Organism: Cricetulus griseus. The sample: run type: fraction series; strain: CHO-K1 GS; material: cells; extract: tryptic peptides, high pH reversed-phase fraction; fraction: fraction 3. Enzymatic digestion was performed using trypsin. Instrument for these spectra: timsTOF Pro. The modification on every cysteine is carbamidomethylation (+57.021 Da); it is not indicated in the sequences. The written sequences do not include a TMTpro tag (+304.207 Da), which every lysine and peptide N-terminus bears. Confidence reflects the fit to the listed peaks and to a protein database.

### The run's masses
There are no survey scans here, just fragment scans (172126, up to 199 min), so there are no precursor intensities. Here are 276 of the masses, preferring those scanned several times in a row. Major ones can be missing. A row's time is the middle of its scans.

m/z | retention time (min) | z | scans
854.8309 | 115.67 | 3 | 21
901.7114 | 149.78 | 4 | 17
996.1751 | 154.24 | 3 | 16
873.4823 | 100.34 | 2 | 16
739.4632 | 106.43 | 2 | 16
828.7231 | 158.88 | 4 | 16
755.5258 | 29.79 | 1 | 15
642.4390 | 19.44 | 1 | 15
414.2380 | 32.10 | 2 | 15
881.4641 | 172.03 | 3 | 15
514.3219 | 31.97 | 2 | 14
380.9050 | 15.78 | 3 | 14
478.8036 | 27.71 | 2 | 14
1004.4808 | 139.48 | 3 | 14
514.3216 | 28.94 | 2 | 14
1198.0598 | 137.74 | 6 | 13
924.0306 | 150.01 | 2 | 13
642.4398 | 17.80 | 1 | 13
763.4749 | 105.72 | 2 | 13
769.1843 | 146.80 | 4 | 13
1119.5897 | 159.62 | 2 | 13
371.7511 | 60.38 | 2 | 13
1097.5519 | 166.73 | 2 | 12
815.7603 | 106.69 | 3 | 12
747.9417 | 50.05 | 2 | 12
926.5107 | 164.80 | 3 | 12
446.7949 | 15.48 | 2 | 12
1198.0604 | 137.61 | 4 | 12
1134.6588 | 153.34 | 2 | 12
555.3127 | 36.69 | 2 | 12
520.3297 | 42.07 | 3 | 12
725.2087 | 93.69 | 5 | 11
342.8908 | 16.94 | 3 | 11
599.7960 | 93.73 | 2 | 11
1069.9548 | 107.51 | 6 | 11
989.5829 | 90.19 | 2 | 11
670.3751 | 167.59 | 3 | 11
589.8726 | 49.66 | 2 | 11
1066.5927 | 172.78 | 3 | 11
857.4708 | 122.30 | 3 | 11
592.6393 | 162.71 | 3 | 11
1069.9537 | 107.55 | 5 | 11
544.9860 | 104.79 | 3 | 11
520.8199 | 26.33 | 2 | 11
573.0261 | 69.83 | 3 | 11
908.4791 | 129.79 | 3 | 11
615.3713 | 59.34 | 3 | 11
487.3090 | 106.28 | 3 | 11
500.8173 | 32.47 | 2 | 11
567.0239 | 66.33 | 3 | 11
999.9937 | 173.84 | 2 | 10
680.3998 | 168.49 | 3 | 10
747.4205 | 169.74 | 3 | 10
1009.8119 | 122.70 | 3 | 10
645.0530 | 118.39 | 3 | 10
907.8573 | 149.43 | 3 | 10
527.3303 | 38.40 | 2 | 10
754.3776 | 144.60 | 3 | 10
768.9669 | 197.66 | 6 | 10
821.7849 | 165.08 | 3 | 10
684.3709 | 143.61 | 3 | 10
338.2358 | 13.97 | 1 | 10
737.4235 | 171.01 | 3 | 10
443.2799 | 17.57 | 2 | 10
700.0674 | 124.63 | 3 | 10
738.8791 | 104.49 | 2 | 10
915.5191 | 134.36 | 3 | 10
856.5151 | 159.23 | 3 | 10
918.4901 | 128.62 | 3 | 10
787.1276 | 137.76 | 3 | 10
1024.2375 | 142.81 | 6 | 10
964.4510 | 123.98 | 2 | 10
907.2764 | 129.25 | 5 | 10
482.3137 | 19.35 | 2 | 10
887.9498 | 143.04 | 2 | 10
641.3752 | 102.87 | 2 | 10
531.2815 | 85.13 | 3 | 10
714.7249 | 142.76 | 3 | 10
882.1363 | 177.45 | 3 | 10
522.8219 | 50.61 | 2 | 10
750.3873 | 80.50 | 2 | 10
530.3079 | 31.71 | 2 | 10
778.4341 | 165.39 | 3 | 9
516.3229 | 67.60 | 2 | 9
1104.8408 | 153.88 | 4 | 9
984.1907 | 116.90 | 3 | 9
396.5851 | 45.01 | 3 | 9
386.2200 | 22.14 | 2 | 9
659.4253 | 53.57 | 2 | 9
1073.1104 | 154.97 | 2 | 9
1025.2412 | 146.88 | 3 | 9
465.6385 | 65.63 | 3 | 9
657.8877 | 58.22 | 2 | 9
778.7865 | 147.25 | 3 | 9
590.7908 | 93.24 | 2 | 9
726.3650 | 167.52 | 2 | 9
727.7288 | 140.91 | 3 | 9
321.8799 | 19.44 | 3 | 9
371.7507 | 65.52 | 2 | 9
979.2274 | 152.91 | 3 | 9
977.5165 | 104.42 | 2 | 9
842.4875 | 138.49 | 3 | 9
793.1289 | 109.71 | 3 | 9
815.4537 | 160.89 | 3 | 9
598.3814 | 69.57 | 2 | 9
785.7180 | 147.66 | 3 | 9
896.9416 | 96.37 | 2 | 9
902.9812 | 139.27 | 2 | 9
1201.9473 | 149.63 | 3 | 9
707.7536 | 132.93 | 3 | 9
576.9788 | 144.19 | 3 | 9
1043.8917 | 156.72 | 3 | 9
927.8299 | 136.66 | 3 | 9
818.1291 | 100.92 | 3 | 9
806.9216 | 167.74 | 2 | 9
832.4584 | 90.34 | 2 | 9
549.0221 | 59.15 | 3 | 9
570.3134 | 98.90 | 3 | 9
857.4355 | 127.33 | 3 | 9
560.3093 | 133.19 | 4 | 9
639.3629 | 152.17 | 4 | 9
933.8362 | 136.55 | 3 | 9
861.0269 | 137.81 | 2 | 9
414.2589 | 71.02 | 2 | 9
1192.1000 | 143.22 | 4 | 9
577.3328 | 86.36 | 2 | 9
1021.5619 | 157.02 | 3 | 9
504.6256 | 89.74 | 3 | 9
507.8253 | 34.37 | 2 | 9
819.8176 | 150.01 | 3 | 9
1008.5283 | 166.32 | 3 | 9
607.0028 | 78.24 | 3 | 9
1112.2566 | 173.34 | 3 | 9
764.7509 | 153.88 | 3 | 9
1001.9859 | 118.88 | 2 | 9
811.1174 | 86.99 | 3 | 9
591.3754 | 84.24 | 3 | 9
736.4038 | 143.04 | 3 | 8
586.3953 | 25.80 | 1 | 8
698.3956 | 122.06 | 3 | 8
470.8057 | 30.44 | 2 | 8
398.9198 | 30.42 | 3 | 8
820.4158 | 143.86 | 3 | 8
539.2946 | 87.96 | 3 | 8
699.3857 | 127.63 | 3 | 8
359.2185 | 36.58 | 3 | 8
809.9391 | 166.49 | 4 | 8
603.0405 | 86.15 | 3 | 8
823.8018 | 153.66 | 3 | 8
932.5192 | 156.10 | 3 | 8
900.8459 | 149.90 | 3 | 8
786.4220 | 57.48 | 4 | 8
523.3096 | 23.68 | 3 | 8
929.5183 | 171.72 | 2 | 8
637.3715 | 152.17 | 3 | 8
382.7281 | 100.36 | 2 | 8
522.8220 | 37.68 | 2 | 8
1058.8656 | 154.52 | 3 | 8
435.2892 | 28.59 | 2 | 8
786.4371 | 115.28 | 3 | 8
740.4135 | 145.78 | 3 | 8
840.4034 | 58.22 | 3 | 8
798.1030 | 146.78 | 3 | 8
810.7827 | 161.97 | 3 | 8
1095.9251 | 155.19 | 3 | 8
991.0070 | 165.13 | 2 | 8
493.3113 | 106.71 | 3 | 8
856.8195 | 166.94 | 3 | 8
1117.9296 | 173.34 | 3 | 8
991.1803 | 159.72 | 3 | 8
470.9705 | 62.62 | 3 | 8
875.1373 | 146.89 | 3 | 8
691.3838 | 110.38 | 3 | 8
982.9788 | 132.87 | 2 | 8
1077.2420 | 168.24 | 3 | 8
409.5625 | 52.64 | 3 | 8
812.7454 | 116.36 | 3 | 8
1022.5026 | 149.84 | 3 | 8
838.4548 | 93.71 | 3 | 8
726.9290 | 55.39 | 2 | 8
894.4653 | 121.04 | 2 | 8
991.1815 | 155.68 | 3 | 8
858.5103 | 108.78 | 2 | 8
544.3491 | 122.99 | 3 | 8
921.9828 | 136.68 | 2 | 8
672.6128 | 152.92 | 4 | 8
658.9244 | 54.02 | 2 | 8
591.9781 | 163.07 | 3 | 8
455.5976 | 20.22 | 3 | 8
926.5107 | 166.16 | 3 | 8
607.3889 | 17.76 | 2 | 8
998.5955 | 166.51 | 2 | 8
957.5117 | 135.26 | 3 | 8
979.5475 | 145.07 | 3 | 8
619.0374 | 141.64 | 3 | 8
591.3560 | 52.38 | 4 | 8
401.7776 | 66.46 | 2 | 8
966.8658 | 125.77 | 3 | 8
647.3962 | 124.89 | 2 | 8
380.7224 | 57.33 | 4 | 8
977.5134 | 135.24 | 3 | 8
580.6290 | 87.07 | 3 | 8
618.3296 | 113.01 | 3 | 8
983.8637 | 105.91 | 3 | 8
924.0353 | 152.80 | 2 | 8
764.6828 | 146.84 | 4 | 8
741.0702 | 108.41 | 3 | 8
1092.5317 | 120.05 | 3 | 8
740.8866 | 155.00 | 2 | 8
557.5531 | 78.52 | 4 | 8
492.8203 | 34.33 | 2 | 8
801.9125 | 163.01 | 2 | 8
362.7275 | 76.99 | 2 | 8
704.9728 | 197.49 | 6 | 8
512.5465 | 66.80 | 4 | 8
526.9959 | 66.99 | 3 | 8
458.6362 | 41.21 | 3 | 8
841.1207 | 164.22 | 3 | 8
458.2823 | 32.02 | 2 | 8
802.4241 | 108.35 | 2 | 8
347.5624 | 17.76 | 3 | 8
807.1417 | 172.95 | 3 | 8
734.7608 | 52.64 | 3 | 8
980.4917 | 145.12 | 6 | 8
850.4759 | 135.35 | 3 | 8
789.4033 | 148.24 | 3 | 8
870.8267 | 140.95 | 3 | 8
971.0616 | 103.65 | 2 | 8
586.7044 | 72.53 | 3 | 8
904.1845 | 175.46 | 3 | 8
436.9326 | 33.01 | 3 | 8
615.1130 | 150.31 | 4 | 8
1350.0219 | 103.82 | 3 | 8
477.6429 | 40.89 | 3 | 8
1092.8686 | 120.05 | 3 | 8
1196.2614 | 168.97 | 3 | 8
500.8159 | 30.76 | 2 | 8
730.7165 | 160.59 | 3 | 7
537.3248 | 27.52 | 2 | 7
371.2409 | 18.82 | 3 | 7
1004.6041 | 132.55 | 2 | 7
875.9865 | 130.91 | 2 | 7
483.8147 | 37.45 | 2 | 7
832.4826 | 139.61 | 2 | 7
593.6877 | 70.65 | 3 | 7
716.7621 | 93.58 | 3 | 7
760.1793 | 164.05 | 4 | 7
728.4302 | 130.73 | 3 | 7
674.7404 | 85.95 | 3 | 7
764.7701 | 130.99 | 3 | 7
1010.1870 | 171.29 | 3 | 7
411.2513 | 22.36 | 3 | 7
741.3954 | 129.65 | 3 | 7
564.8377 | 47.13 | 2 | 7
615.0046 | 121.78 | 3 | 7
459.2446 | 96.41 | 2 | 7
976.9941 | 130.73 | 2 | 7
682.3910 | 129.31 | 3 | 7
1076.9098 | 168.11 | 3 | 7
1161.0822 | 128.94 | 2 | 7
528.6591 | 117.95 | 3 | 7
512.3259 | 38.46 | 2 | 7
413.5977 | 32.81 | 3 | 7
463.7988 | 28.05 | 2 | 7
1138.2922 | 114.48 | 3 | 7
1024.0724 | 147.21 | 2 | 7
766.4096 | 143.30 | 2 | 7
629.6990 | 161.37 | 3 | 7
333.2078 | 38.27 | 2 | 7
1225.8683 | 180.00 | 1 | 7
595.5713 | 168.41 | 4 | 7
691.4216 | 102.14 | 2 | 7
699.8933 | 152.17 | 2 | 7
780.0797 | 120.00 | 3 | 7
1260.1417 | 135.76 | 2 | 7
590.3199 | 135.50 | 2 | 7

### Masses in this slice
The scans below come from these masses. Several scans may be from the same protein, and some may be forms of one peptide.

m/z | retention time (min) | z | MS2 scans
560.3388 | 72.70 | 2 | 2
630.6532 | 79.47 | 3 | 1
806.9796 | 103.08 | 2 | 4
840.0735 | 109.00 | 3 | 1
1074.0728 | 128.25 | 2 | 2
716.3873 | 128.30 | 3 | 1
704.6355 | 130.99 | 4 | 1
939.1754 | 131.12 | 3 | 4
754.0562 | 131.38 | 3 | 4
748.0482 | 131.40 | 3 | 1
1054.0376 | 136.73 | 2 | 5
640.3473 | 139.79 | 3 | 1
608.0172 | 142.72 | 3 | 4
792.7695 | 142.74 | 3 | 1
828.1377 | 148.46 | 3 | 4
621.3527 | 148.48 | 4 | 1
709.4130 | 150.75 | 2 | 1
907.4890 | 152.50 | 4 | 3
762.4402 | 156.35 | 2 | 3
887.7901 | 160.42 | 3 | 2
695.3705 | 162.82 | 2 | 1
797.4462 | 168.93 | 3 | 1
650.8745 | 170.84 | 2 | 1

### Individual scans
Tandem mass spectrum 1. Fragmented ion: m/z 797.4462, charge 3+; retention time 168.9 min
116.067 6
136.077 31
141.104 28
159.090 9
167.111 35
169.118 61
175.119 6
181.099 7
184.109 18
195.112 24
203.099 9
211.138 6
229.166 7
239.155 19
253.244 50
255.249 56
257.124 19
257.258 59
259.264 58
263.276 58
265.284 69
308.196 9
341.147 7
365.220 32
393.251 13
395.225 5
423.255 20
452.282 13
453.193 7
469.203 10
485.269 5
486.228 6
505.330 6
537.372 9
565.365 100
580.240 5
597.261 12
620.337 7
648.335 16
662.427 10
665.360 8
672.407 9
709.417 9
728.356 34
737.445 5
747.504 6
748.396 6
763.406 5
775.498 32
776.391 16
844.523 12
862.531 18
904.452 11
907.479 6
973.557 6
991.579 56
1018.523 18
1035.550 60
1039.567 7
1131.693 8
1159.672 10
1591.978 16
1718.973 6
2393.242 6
Fragment assignments: 728.356 -> y6, 1035.550 -> y9, 452.282 -> b1, 565.365 -> b2, 662.427 -> b3, 775.498 -> b4, 862.531 -> b5, 991.579 -> b6, 1159.672 -> b8, 1018.523 -> y9-NH3, 844.523 -> b5-H2O, 973.557 -> b6-H2O, 537.372 -> a2, 747.504 -> a4, 308.196 -> int(PPI), 341.147 -> int(PNE), 365.220 -> int(PAPV), 469.203 -> int(PNEQ), 597.261 -> int(PNEQQ), 648.335 -> int(PPIPNE)
Assignment: FIPLSEPAPVPPIPNEQQL 0.99

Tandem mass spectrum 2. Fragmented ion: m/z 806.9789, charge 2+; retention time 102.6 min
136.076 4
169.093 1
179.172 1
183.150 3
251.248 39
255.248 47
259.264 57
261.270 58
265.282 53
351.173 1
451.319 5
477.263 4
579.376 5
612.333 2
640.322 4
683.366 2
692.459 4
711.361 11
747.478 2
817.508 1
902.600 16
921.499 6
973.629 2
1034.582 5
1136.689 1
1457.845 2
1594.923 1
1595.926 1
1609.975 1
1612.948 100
Fragment assignments: 451.319 -> y1, 579.376 -> y2, 692.459 -> y3, 902.600 -> y5, 973.629 -> y6, 1136.689 -> y7, 477.263 -> b2, 640.322 -> b3, 711.361 -> b4, 921.499 -> b6, 1034.582 -> b7, 612.333 -> a3, 683.366 -> a4, 1612.948 -> parent, 136.076 -> imm Y
Assignment: GDYAPILQK 0.99

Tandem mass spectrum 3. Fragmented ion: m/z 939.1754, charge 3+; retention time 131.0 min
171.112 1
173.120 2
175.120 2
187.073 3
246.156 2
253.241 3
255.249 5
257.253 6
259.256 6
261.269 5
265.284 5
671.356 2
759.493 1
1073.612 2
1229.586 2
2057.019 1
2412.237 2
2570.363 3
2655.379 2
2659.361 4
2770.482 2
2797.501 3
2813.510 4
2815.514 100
Fragment assignments: 175.120 -> y1, 246.156 -> y2, 671.356 -> y6, 1229.586 -> y12, 2057.019 -> y21, 2412.237 -> y24, 759.493 -> b4, 1073.612 -> b8, 2570.363 -> b23, 2815.514 -> parent
Assignment: VLLEAGEGLVTVTPTTGSDGRPDAR 0.90

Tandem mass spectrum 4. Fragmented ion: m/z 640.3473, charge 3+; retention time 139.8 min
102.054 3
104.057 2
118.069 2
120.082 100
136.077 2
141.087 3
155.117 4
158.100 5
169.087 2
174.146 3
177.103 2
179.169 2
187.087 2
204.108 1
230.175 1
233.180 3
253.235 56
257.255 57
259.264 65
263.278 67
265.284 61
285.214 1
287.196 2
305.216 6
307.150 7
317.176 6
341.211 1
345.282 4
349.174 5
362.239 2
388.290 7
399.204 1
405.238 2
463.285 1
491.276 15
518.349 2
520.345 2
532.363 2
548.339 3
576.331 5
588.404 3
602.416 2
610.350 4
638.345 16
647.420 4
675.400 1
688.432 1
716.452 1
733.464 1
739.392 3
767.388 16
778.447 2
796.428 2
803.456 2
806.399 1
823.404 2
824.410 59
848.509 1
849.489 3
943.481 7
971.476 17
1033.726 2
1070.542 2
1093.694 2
Fragment assignments: 548.339 -> y2, 778.447 -> y4, 849.489 -> y5, 362.239 -> b1, 491.276 -> b2, 638.345 -> b3, 767.388 -> b4, 824.410 -> b5, 971.476 -> b6, 1070.542 -> b7, 806.399 -> b5-H2O, 463.285 -> a2, 610.350 -> a3, 739.392 -> a4, 943.481 -> a6, 102.054 -> imm E, 120.082 -> imm F, 305.216 -> intact tag
Assignment: GEFEGFVAMVN[-17.0265]K 0.55

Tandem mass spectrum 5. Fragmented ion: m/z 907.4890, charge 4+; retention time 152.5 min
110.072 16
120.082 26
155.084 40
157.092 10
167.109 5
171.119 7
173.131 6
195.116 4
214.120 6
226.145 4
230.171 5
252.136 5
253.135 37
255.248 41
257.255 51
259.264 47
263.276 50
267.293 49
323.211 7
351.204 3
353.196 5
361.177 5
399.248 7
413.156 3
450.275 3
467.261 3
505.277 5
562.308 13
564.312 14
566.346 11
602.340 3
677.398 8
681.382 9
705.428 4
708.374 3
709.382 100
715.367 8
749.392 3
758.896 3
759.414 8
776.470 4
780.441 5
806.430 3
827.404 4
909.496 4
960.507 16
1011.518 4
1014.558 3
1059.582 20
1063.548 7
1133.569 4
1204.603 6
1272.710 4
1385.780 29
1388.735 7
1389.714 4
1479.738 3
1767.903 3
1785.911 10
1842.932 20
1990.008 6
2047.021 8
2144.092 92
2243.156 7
Fragment assignments: none
Assignment: no confident match

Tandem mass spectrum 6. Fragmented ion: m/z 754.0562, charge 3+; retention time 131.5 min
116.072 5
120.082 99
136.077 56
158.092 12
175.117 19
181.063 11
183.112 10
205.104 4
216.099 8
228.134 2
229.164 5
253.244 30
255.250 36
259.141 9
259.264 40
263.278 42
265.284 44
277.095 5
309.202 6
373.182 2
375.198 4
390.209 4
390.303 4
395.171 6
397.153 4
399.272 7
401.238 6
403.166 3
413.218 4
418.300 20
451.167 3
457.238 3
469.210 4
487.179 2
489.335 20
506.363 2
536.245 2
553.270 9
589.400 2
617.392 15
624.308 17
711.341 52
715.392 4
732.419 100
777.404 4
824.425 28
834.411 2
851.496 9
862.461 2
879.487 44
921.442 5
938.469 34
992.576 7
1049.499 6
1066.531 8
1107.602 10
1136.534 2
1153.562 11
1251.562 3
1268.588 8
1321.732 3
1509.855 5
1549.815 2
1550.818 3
Fragment assignments: 175.117 -> y1, 390.209 -> y3, 553.270 -> y4, 624.308 -> y5, 711.341 -> y6, 824.425 -> y7, 938.469 -> y8, 1066.531 -> y9, 1153.562 -> y10, 1268.588 -> y11, 418.300 -> b1, 489.335 -> b2, 617.392 -> b3, 732.419 -> b4, 879.487 -> b5, 992.576 -> b6, 1107.602 -> b7, 1549.815 -> b11, 158.092 -> y1-NH3, 259.141 -> y2-NH3, 373.182 -> y3-NH3, 536.245 -> y4-NH3, 921.442 -> y8-NH3, 1049.499 -> y9-NH3, 1136.534 -> y10-NH3, 1251.562 -> y11-NH3, 715.392 -> b4-NH3, 862.461 -> b5-NH3, 390.303 -> a1, 589.400 -> a3, 851.496 -> a5, 216.099 -> int(SQ), 228.134 -> int(NL), 120.082 -> imm F, 136.077 -> imm Y, 1550.818 -> b11 M+1
Assignment: LAQDFLDSQNLSAYNTR 0.99

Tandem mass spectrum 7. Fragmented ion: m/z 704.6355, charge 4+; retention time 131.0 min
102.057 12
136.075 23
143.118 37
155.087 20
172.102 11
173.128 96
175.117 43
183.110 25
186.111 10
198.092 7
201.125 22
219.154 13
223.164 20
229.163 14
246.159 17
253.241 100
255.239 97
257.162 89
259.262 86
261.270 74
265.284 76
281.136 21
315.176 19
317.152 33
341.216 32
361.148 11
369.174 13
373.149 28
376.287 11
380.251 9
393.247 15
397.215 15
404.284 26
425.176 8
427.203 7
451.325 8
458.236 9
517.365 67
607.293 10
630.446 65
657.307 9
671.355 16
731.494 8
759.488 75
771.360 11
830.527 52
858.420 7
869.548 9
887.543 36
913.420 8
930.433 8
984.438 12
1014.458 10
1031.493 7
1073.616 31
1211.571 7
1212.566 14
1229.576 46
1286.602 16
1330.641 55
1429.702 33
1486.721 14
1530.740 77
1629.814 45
The same neutral mass as scan 3, at another charge and at about the same time. Recurring here: that scan's b4, b8, y1, y2, y6 and y12.
Fragment assignments: 175.117 -> y1, 246.159 -> y2, 458.236 -> y4, 671.355 -> y6, 930.433 -> y9, 1031.493 -> y10, 1229.576 -> y12, 1330.641 -> y13, 1429.702 -> y14, 1530.740 -> y15, 1629.814 -> y16, 404.284 -> b1, 517.365 -> b2, 630.446 -> b3, 759.488 -> b4, 830.527 -> b5, 887.543 -> b6, 1073.616 -> b8, 913.420 -> y9-NH3, 1014.458 -> y10-NH3, 1211.571 -> y12-H2O, 1212.566 -> y12-NH3, 657.307 -> y13-NH3++, 869.548 -> b6-H2O, 376.287 -> a1, 731.494 -> a4
Assignment: VLLEAGEGLVTVTPTTGSDGRPDAR 0.99

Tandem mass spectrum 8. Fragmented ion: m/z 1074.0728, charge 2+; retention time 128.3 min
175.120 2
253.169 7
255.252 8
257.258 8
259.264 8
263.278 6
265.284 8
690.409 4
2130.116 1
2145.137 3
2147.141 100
Fragment assignments: 175.120 -> y1, 690.409 -> b5, 2147.141 -> parent
Assignment: AGSGIPAGINIPNYDDLR 0.60

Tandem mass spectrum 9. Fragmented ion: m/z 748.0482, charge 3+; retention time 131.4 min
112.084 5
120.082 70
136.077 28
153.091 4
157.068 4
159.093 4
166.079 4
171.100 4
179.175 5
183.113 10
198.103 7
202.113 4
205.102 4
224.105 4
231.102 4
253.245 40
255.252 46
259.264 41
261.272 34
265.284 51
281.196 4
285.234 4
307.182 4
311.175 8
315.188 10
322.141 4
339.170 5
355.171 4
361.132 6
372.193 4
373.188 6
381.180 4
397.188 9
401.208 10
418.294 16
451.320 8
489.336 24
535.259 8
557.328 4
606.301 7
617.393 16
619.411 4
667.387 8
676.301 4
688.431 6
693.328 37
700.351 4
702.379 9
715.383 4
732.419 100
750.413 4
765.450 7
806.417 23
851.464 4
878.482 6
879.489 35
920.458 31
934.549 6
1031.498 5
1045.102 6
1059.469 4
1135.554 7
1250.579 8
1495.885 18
Compared with scan 6, the neutral mass is about 18.02 Da lighter. Recurring here: that scan's b1, b2, b3, b4 and b5. Moved by the same mass: scan 6's y3 to 372.193, y4 to 535.259, y6 to 693.328, y7 to 806.417, y8 to 920.458.
Fragment assignments: 372.193 -> y3, 535.259 -> y4, 606.301 -> y5, 693.328 -> y6, 806.417 -> y7, 920.458 -> y8, 1135.554 -> y10, 1250.579 -> y11, 418.294 -> b1, 489.336 -> b2, 617.393 -> b3, 732.419 -> b4, 879.489 -> b5, 355.171 -> y3-NH3, 676.301 -> y6-NH3, 1031.498 -> y9-NH3, 715.383 -> b4-NH3, 322.141 -> int(SAY), 120.082 -> imm F, 136.077 -> imm Y
Assignment: LAQDFLDSQNLSAYNT[-18.0106]R 0.85

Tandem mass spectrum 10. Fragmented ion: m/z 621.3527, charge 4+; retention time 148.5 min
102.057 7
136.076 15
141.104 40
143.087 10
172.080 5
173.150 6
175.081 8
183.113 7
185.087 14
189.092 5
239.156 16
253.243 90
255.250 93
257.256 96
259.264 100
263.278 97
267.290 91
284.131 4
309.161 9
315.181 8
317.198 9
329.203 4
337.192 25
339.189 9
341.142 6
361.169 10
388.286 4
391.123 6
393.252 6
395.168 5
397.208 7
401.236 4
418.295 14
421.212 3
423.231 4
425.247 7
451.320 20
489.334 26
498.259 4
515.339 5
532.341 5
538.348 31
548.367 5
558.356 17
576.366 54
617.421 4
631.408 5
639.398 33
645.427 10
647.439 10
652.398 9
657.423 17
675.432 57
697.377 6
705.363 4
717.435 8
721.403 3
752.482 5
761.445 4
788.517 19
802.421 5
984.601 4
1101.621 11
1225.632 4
Fragment assignments: 451.320 -> y1, 538.348 -> y2, 639.398 -> y3, 752.482 -> y4, 418.295 -> b1, 489.334 -> b2, 576.366 -> b3, 675.432 -> b4, 788.517 -> b5, 558.356 -> b3-H2O, 657.423 -> b4-H2O, 548.367 -> a3, 647.439 -> a4, 397.208 -> int(DPAL)
Assignment: LASVLNTDPALDSELTSK 0.99

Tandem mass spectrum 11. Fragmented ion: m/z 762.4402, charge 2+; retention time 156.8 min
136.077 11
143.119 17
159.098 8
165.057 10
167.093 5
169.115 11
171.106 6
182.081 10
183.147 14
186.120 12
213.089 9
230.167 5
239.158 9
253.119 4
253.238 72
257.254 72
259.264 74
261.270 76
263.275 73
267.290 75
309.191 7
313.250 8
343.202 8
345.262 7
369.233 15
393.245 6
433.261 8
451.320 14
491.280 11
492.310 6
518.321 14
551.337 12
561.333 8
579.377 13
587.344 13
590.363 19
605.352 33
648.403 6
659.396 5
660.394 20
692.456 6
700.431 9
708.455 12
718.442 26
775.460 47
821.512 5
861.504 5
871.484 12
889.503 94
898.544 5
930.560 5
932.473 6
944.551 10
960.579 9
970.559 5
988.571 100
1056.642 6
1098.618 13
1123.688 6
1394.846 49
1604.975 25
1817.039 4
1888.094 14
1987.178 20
Fragment assignments: 182.081 -> y1, 253.119 -> y2, 518.321 -> b2, 605.352 -> b3, 718.442 -> b4, 775.460 -> b5, 889.503 -> b6, 988.571 -> b7, 587.344 -> b3-H2O, 700.431 -> b4-H2O, 871.484 -> b6-H2O, 970.559 -> b7-H2O, 861.504 -> a6, 960.579 -> a7, 136.077 -> imm Y
Assignment: NVSLGNVLAVAY 0.99

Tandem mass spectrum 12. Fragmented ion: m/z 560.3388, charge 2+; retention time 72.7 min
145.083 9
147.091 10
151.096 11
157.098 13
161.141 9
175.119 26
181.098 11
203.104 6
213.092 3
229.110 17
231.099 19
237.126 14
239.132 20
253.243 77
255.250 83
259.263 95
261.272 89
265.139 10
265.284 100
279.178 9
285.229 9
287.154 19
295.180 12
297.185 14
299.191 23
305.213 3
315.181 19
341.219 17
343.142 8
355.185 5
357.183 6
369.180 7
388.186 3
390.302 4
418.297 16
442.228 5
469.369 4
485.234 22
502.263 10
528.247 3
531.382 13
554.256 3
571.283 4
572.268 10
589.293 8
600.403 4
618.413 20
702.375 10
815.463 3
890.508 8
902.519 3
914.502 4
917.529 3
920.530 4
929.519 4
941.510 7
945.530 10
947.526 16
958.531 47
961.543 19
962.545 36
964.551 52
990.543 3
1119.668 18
Fragment assignments: 175.119 -> y1, 502.263 -> y4, 589.293 -> y5, 702.375 -> y6, 418.297 -> b1, 531.382 -> b2, 618.413 -> b3, 388.186 -> y3-NH3, 485.234 -> y4-NH3, 571.283 -> y5-H2O, 572.268 -> y5-NH3, 600.403 -> b3-H2O, 390.302 -> a1, 1119.668 -> parent, 305.213 -> intact tag
Assignment: LLSPTER 0.90

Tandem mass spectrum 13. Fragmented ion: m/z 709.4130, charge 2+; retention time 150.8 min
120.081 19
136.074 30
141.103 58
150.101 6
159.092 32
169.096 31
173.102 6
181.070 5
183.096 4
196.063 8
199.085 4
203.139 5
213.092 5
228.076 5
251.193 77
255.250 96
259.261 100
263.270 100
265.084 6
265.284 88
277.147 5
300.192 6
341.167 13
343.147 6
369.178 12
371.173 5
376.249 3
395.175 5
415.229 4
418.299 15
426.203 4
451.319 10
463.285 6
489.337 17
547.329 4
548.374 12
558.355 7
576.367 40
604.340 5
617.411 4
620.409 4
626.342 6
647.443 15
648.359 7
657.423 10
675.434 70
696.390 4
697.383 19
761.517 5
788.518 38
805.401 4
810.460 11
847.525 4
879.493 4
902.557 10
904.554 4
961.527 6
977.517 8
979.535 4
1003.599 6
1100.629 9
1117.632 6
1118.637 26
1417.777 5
Relative to scan 10, the neutral mass is about 1064.57 Da lighter. The peaks in common include that scan's b1, b2, b3, b4 and b5.
Fragment assignments: 203.139 -> y2, 300.192 -> y3, 418.299 -> b1, 489.337 -> b2, 576.367 -> b3, 675.434 -> b4, 788.518 -> b5, 902.557 -> b6, 1003.599 -> b7, 1118.637 -> b8, 558.355 -> b3-H2O, 657.423 -> b4-H2O, 1100.629 -> b8-H2O, 548.374 -> a3, 647.443 -> a4
Assignment: LASVLNTDPAL 0.99

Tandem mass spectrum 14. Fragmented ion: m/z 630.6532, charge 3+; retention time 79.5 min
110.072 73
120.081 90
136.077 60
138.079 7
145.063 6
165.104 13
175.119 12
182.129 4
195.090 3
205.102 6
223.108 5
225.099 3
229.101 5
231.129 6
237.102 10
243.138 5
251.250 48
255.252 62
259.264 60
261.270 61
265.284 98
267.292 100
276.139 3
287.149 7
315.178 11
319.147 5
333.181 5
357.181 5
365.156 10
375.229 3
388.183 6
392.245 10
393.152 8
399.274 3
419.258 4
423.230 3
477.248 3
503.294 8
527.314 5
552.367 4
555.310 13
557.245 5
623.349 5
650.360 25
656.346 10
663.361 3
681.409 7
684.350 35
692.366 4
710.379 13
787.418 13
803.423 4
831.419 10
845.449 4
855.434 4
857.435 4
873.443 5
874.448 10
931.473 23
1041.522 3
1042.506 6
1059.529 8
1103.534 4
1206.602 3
Fragment assignments: 175.119 -> y1, 375.229 -> y3, 503.294 -> y4, 650.360 -> y5, 787.418 -> y6, 874.448 -> y7, 931.473 -> y8, 1059.529 -> y9, 1206.602 -> y10, 392.245 -> b1, 555.310 -> b2, 684.350 -> b3, 831.419 -> b4, 1103.534 -> b7, 857.435 -> y7-NH3, 1041.522 -> y9-H2O, 1042.506 -> y9-NH3, 527.314 -> a2, 803.423 -> a4, 225.099 -> int(SH), 110.072 -> imm H, 120.081 -> imm F, 136.077 -> imm Y
Assignment: SYEFQGSHFQVTR 0.99
Probable co-eluting peptide: NFGSYVTHETK (3+), giving 552.367 -> y2, 623.349 -> b3, 681.409 -> y3, 710.379 -> b4, 873.443 -> b5

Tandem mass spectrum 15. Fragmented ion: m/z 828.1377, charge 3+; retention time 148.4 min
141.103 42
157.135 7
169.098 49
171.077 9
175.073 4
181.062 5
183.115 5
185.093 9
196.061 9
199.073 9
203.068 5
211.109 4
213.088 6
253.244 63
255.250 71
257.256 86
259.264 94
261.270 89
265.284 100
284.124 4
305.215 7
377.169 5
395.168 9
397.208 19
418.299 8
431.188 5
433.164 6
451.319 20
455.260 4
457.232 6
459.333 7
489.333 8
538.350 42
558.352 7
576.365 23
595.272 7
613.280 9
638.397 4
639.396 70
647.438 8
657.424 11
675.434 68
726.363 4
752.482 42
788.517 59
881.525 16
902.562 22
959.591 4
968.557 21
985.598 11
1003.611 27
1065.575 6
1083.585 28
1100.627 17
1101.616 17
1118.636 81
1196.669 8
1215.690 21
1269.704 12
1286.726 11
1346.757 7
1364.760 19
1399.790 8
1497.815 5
The same neutral mass as scan 10, at another charge and at about the same time. Shared peaks include scan 10's b2, b3, b4, b5, y1, y2, y3 and y4.
Fragment assignments: 451.319 -> y1, 538.350 -> y2, 639.396 -> y3, 752.482 -> y4, 881.525 -> y5, 968.557 -> y6, 1083.585 -> y7, 1196.669 -> y8, 1364.760 -> y10, 418.299 -> b1, 489.333 -> b2, 576.365 -> b3, 675.434 -> b4, 788.517 -> b5, 902.562 -> b6, 1003.611 -> b7, 1118.636 -> b8, 1215.690 -> b9, 1286.726 -> b10, 1065.575 -> y7-H2O, 1346.757 -> y10-H2O, 558.352 -> b3-H2O, 657.424 -> b4-H2O, 985.598 -> b7-H2O, 1100.627 -> b8-H2O, 1101.616 -> b8-NH3, 1269.704 -> b10-NH3, 1497.815 -> b12-NH3, 647.438 -> a4, 141.103 -> int(PA-CO), 169.098 -> int(PA), 175.073 -> int(DS-CO), 185.093 -> int(DP-CO), 203.068 -> int(DS), 213.088 -> int(DP), 284.124 -> int(DPA), 397.208 -> int(DPAL), 613.280 -> int(PALDSE), 305.215 -> intact tag
Assignment: LASVLNTDPALDSELTSK 0.99

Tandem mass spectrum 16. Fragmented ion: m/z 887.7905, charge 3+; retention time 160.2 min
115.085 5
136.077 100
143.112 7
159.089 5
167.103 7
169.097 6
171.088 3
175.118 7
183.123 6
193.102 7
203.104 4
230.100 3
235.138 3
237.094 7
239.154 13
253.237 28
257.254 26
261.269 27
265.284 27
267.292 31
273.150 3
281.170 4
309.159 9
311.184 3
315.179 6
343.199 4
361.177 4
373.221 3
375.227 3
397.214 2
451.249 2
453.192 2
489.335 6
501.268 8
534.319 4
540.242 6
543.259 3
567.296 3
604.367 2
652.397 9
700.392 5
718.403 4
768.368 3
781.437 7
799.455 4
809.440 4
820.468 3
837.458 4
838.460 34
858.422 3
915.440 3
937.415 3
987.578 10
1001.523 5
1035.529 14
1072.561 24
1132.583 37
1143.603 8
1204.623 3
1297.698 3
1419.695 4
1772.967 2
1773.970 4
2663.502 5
Fragment assignments: 175.118 -> y1, 809.440 -> y6, 1035.529 -> y8, 1132.583 -> y9, 1419.695 -> y12, 489.335 -> b2, 652.397 -> b3, 781.437 -> b4, 838.460 -> b5, 1001.523 -> b6, 1072.561 -> b7, 1143.603 -> b8, 169.097 -> int(AP), 343.199 -> int(AAVT), 136.077 -> imm Y
Assignment: ALYEGYAAVTDAPPECFLTLR 0.99

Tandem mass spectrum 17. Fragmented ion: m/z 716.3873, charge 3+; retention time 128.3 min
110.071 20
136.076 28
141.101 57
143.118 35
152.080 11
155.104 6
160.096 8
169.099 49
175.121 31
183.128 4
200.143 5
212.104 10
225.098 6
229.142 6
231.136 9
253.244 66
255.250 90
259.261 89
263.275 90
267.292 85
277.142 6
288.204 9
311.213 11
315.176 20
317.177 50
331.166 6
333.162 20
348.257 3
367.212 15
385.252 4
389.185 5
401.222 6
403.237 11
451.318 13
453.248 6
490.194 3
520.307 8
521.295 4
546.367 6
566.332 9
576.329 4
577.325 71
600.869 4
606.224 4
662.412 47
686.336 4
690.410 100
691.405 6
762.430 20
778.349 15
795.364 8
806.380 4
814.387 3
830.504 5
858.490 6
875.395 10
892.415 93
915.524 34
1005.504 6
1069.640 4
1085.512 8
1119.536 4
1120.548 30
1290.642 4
Fragment assignments: 175.121 -> y1, 288.204 -> y2, 403.237 -> y3, 795.364 -> y6, 892.415 -> y7, 1005.504 -> y8, 1119.536 -> y9, 520.307 -> b3, 577.325 -> b4, 690.410 -> b5, 858.490 -> b7, 915.524 -> b8, 778.349 -> y6-NH3, 389.185 -> y6-H2O++, 875.395 -> y7-NH3, 348.257 -> a1, 662.412 -> a5, 830.504 -> a7, 453.248 -> int(PAGIN), 490.194 -> int(PNYD), 566.332 -> int(PAGINI), 136.076 -> imm Y
Assignment: AGSGIPAGINIPNYDDLR 0.99

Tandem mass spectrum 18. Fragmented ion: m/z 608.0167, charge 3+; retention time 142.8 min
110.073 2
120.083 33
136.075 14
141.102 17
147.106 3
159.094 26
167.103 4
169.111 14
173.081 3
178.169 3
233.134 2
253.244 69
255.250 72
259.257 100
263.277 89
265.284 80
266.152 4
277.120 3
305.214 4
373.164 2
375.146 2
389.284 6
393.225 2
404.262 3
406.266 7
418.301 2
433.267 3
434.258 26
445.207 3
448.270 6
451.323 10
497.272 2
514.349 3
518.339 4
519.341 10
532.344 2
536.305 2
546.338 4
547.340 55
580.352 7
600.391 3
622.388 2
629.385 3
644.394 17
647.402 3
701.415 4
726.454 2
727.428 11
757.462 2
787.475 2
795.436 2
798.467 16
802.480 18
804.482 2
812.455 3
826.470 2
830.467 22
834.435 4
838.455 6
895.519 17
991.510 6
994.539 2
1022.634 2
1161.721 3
Fragment assignments: 451.323 -> y1, 580.352 -> y2, 727.428 -> y3, 798.467 -> y4, 895.519 -> y5, 448.270 -> y5++, 434.258 -> b1, 547.340 -> b2, 644.394 -> b3, 830.467 -> b4, 812.455 -> b4-H2O, 406.266 -> a1, 519.341 -> a2, 802.480 -> a4, 266.152 -> int(PPA), 445.207 -> int(PAFE), 120.083 -> imm F, 159.094 -> imm W, 305.214 -> intact tag
Assignment: ELPWPPAFEK 0.99

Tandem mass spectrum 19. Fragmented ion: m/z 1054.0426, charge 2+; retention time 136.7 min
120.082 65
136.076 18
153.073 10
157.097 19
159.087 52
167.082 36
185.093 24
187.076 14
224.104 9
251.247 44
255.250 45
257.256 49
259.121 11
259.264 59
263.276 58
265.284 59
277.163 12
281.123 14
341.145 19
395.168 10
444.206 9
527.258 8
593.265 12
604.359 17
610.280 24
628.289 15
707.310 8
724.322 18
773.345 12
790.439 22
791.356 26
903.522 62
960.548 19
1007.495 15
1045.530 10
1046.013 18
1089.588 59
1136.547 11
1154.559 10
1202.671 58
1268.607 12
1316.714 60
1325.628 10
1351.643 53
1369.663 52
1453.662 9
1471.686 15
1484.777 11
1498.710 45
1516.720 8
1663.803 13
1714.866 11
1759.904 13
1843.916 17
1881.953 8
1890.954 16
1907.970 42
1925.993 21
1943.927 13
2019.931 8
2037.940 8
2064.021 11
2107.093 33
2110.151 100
Fragment assignments: none
Assignment: no reliable match

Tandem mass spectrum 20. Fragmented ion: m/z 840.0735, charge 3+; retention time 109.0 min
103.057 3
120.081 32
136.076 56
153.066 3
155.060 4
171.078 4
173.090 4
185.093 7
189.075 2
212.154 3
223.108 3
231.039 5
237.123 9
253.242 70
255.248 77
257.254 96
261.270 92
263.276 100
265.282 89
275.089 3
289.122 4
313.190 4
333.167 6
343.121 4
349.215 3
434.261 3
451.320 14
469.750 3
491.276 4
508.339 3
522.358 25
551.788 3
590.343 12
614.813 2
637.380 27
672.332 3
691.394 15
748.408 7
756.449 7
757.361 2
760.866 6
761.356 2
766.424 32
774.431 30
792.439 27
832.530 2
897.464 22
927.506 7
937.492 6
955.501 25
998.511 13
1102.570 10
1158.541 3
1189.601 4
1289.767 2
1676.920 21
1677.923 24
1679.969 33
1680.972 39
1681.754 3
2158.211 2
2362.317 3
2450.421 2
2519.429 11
Fragment assignments: 451.320 -> y1, 522.358 -> y2, 637.380 -> y3, 766.424 -> y4, 897.464 -> y5, 998.511 -> y6, 1158.541 -> y7, 491.276 -> b2, 590.343 -> b3, 691.394 -> b4, 792.439 -> b5, 955.501 -> b6, 1102.570 -> b7, 1189.601 -> b8, 748.408 -> y4-H2O, 774.431 -> b5-H2O, 937.492 -> b6-H2O, 927.506 -> a6, 120.081 -> imm F, 136.076 -> imm Y
Assignment: EGVTTYFSGNCTMEDAK 0.99

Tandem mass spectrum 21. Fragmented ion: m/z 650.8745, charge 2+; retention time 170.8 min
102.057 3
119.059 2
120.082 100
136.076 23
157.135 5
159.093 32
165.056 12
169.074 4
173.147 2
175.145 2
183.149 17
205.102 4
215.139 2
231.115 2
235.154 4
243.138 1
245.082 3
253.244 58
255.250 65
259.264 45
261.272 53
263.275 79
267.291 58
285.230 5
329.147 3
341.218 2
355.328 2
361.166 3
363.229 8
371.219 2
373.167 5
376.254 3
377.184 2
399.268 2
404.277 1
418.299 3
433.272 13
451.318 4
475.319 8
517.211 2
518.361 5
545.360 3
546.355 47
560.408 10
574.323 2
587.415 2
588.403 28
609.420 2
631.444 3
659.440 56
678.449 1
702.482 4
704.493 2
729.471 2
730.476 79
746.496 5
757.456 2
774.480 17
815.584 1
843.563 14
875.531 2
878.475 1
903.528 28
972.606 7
Fragment assignments: 329.147 -> y2, 376.254 -> b1, 433.272 -> b2, 546.355 -> b3, 659.440 -> b4, 730.476 -> b5, 843.563 -> b6, 972.606 -> b7, 518.361 -> a3, 631.444 -> a4, 702.482 -> a5, 120.082 -> imm F, 136.076 -> imm Y
Assignment: AGLLALEFY 0.99

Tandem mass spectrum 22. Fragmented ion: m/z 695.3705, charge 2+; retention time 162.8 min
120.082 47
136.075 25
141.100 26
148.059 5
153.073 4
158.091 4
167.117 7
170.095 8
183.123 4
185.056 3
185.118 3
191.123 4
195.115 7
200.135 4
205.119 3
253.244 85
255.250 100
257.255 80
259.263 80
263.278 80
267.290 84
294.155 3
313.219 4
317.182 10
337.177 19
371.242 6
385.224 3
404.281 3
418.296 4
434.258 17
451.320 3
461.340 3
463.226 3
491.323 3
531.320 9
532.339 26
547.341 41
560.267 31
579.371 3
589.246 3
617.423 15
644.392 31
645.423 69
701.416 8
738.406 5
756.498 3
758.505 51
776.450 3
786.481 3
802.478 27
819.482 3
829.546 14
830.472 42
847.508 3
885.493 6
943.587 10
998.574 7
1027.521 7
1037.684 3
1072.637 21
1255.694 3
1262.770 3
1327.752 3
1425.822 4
Against scan 18, the neutral mass is about 432.30 Da lighter. The peaks in common include scan 18's b1, b2, b3 and b4. Moved by the same mass: scan 18's y5 to 463.226 (y4 here).
Fragment assignments: 148.059 -> y1, 463.226 -> y4, 560.267 -> y5, 434.258 -> b1, 547.341 -> b2, 644.392 -> b3, 830.472 -> b4, 802.478 -> a4, 120.082 -> imm F
Assignment: ELPWPPAFE 0.98

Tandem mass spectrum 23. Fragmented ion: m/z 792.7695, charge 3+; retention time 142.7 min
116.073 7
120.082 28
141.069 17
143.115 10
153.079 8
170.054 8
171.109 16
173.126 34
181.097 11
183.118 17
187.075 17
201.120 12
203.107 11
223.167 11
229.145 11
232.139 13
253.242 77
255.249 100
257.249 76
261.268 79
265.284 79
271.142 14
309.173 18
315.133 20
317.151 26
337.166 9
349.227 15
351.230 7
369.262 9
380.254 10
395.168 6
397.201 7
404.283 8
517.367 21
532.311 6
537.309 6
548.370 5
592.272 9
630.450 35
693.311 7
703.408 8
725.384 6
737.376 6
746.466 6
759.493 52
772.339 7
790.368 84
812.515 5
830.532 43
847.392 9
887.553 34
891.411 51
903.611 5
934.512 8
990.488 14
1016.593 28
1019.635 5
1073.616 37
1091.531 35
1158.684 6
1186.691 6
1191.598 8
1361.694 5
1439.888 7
Compared with scan 3, this peptide measures about 439.22 Da lighter. Shared peaks include scan 3's b4 and b8. Moved by the same mass: that scan's y6 to 232.139 (y2 here), y12 to 790.368 (y8 here).
Fragment assignments: 232.139 -> y2, 592.272 -> y6, 693.311 -> y7, 790.368 -> y8, 891.411 -> y9, 990.488 -> y10, 1091.531 -> y11, 404.283 -> b1, 517.367 -> b2, 630.450 -> b3, 759.493 -> b4, 830.532 -> b5, 887.553 -> b6, 1016.593 -> b7, 1073.616 -> b8, 1186.691 -> b9, 812.515 -> b5-H2O
Assignment: VLLEAGEGLVTVTPTTGSDGR 0.99

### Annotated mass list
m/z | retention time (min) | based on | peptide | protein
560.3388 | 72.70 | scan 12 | LLSPTER | Dpp3
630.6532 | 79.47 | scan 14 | SYEFQGSHFQVTR | Dpp3
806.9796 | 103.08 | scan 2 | GDYAPILQK | Dpp3
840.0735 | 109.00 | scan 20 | EGVTTYFSGNCTMEDAK | Dpp3
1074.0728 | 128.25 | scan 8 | AGSGIPAGINIPNYDDLR (uncertain) | Dpp3, if the peptide is right
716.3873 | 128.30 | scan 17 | AGSGIPAGINIPNYDDLR | Dpp3
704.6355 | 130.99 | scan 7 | VLLEAGEGLVTVTPTTGSDGRPDAR | Dpp3
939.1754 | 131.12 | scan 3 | VLLEAGEGLVTVTPTTGSDGRPDAR | Dpp3
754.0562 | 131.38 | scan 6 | LAQDFLDSQNLSAYNTR | Dpp3
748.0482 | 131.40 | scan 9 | LAQDFLDSQNLSAYNT[-18.0106]R | Dpp3
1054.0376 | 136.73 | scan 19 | unknown | -
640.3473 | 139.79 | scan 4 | GEFEGFVAMVN[-17.0265]K (uncertain) | Dpp3, if the peptide is right
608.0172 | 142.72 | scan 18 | ELPWPPAFEK | Dpp3
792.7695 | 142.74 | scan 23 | VLLEAGEGLVTVTPTTGSDGR | Dpp3
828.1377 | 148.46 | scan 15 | LASVLNTDPALDSELTSK | Dpp3
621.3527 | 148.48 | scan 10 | LASVLNTDPALDSELTSK | Dpp3
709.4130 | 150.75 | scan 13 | LASVLNTDPAL | Dpp3
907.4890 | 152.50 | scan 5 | unknown | -
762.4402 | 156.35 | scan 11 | NVSLGNVLAVAY | Dpp3
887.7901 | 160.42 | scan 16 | ALYEGYAAVTDAPPECFLTLR | a variant or close relative of Dpp3
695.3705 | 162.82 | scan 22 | ELPWPPAFE | Dpp3
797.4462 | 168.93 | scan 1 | FIPLSEPAPVPPIPNEQQL | Cops8
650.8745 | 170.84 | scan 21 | AGLLALEFY | Dpp3

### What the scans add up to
- Scans 2, 3, 6, 7, 9, 10, 11, 12, 13, 14, 15, 16, 17, 18, 20, 21, 22 and 23: 15 peptides of Dipeptidyl peptidase 3 (Dpp3, A0A8C2MPU7) or of its close relatives. Scans 4 and 8 may belong here too.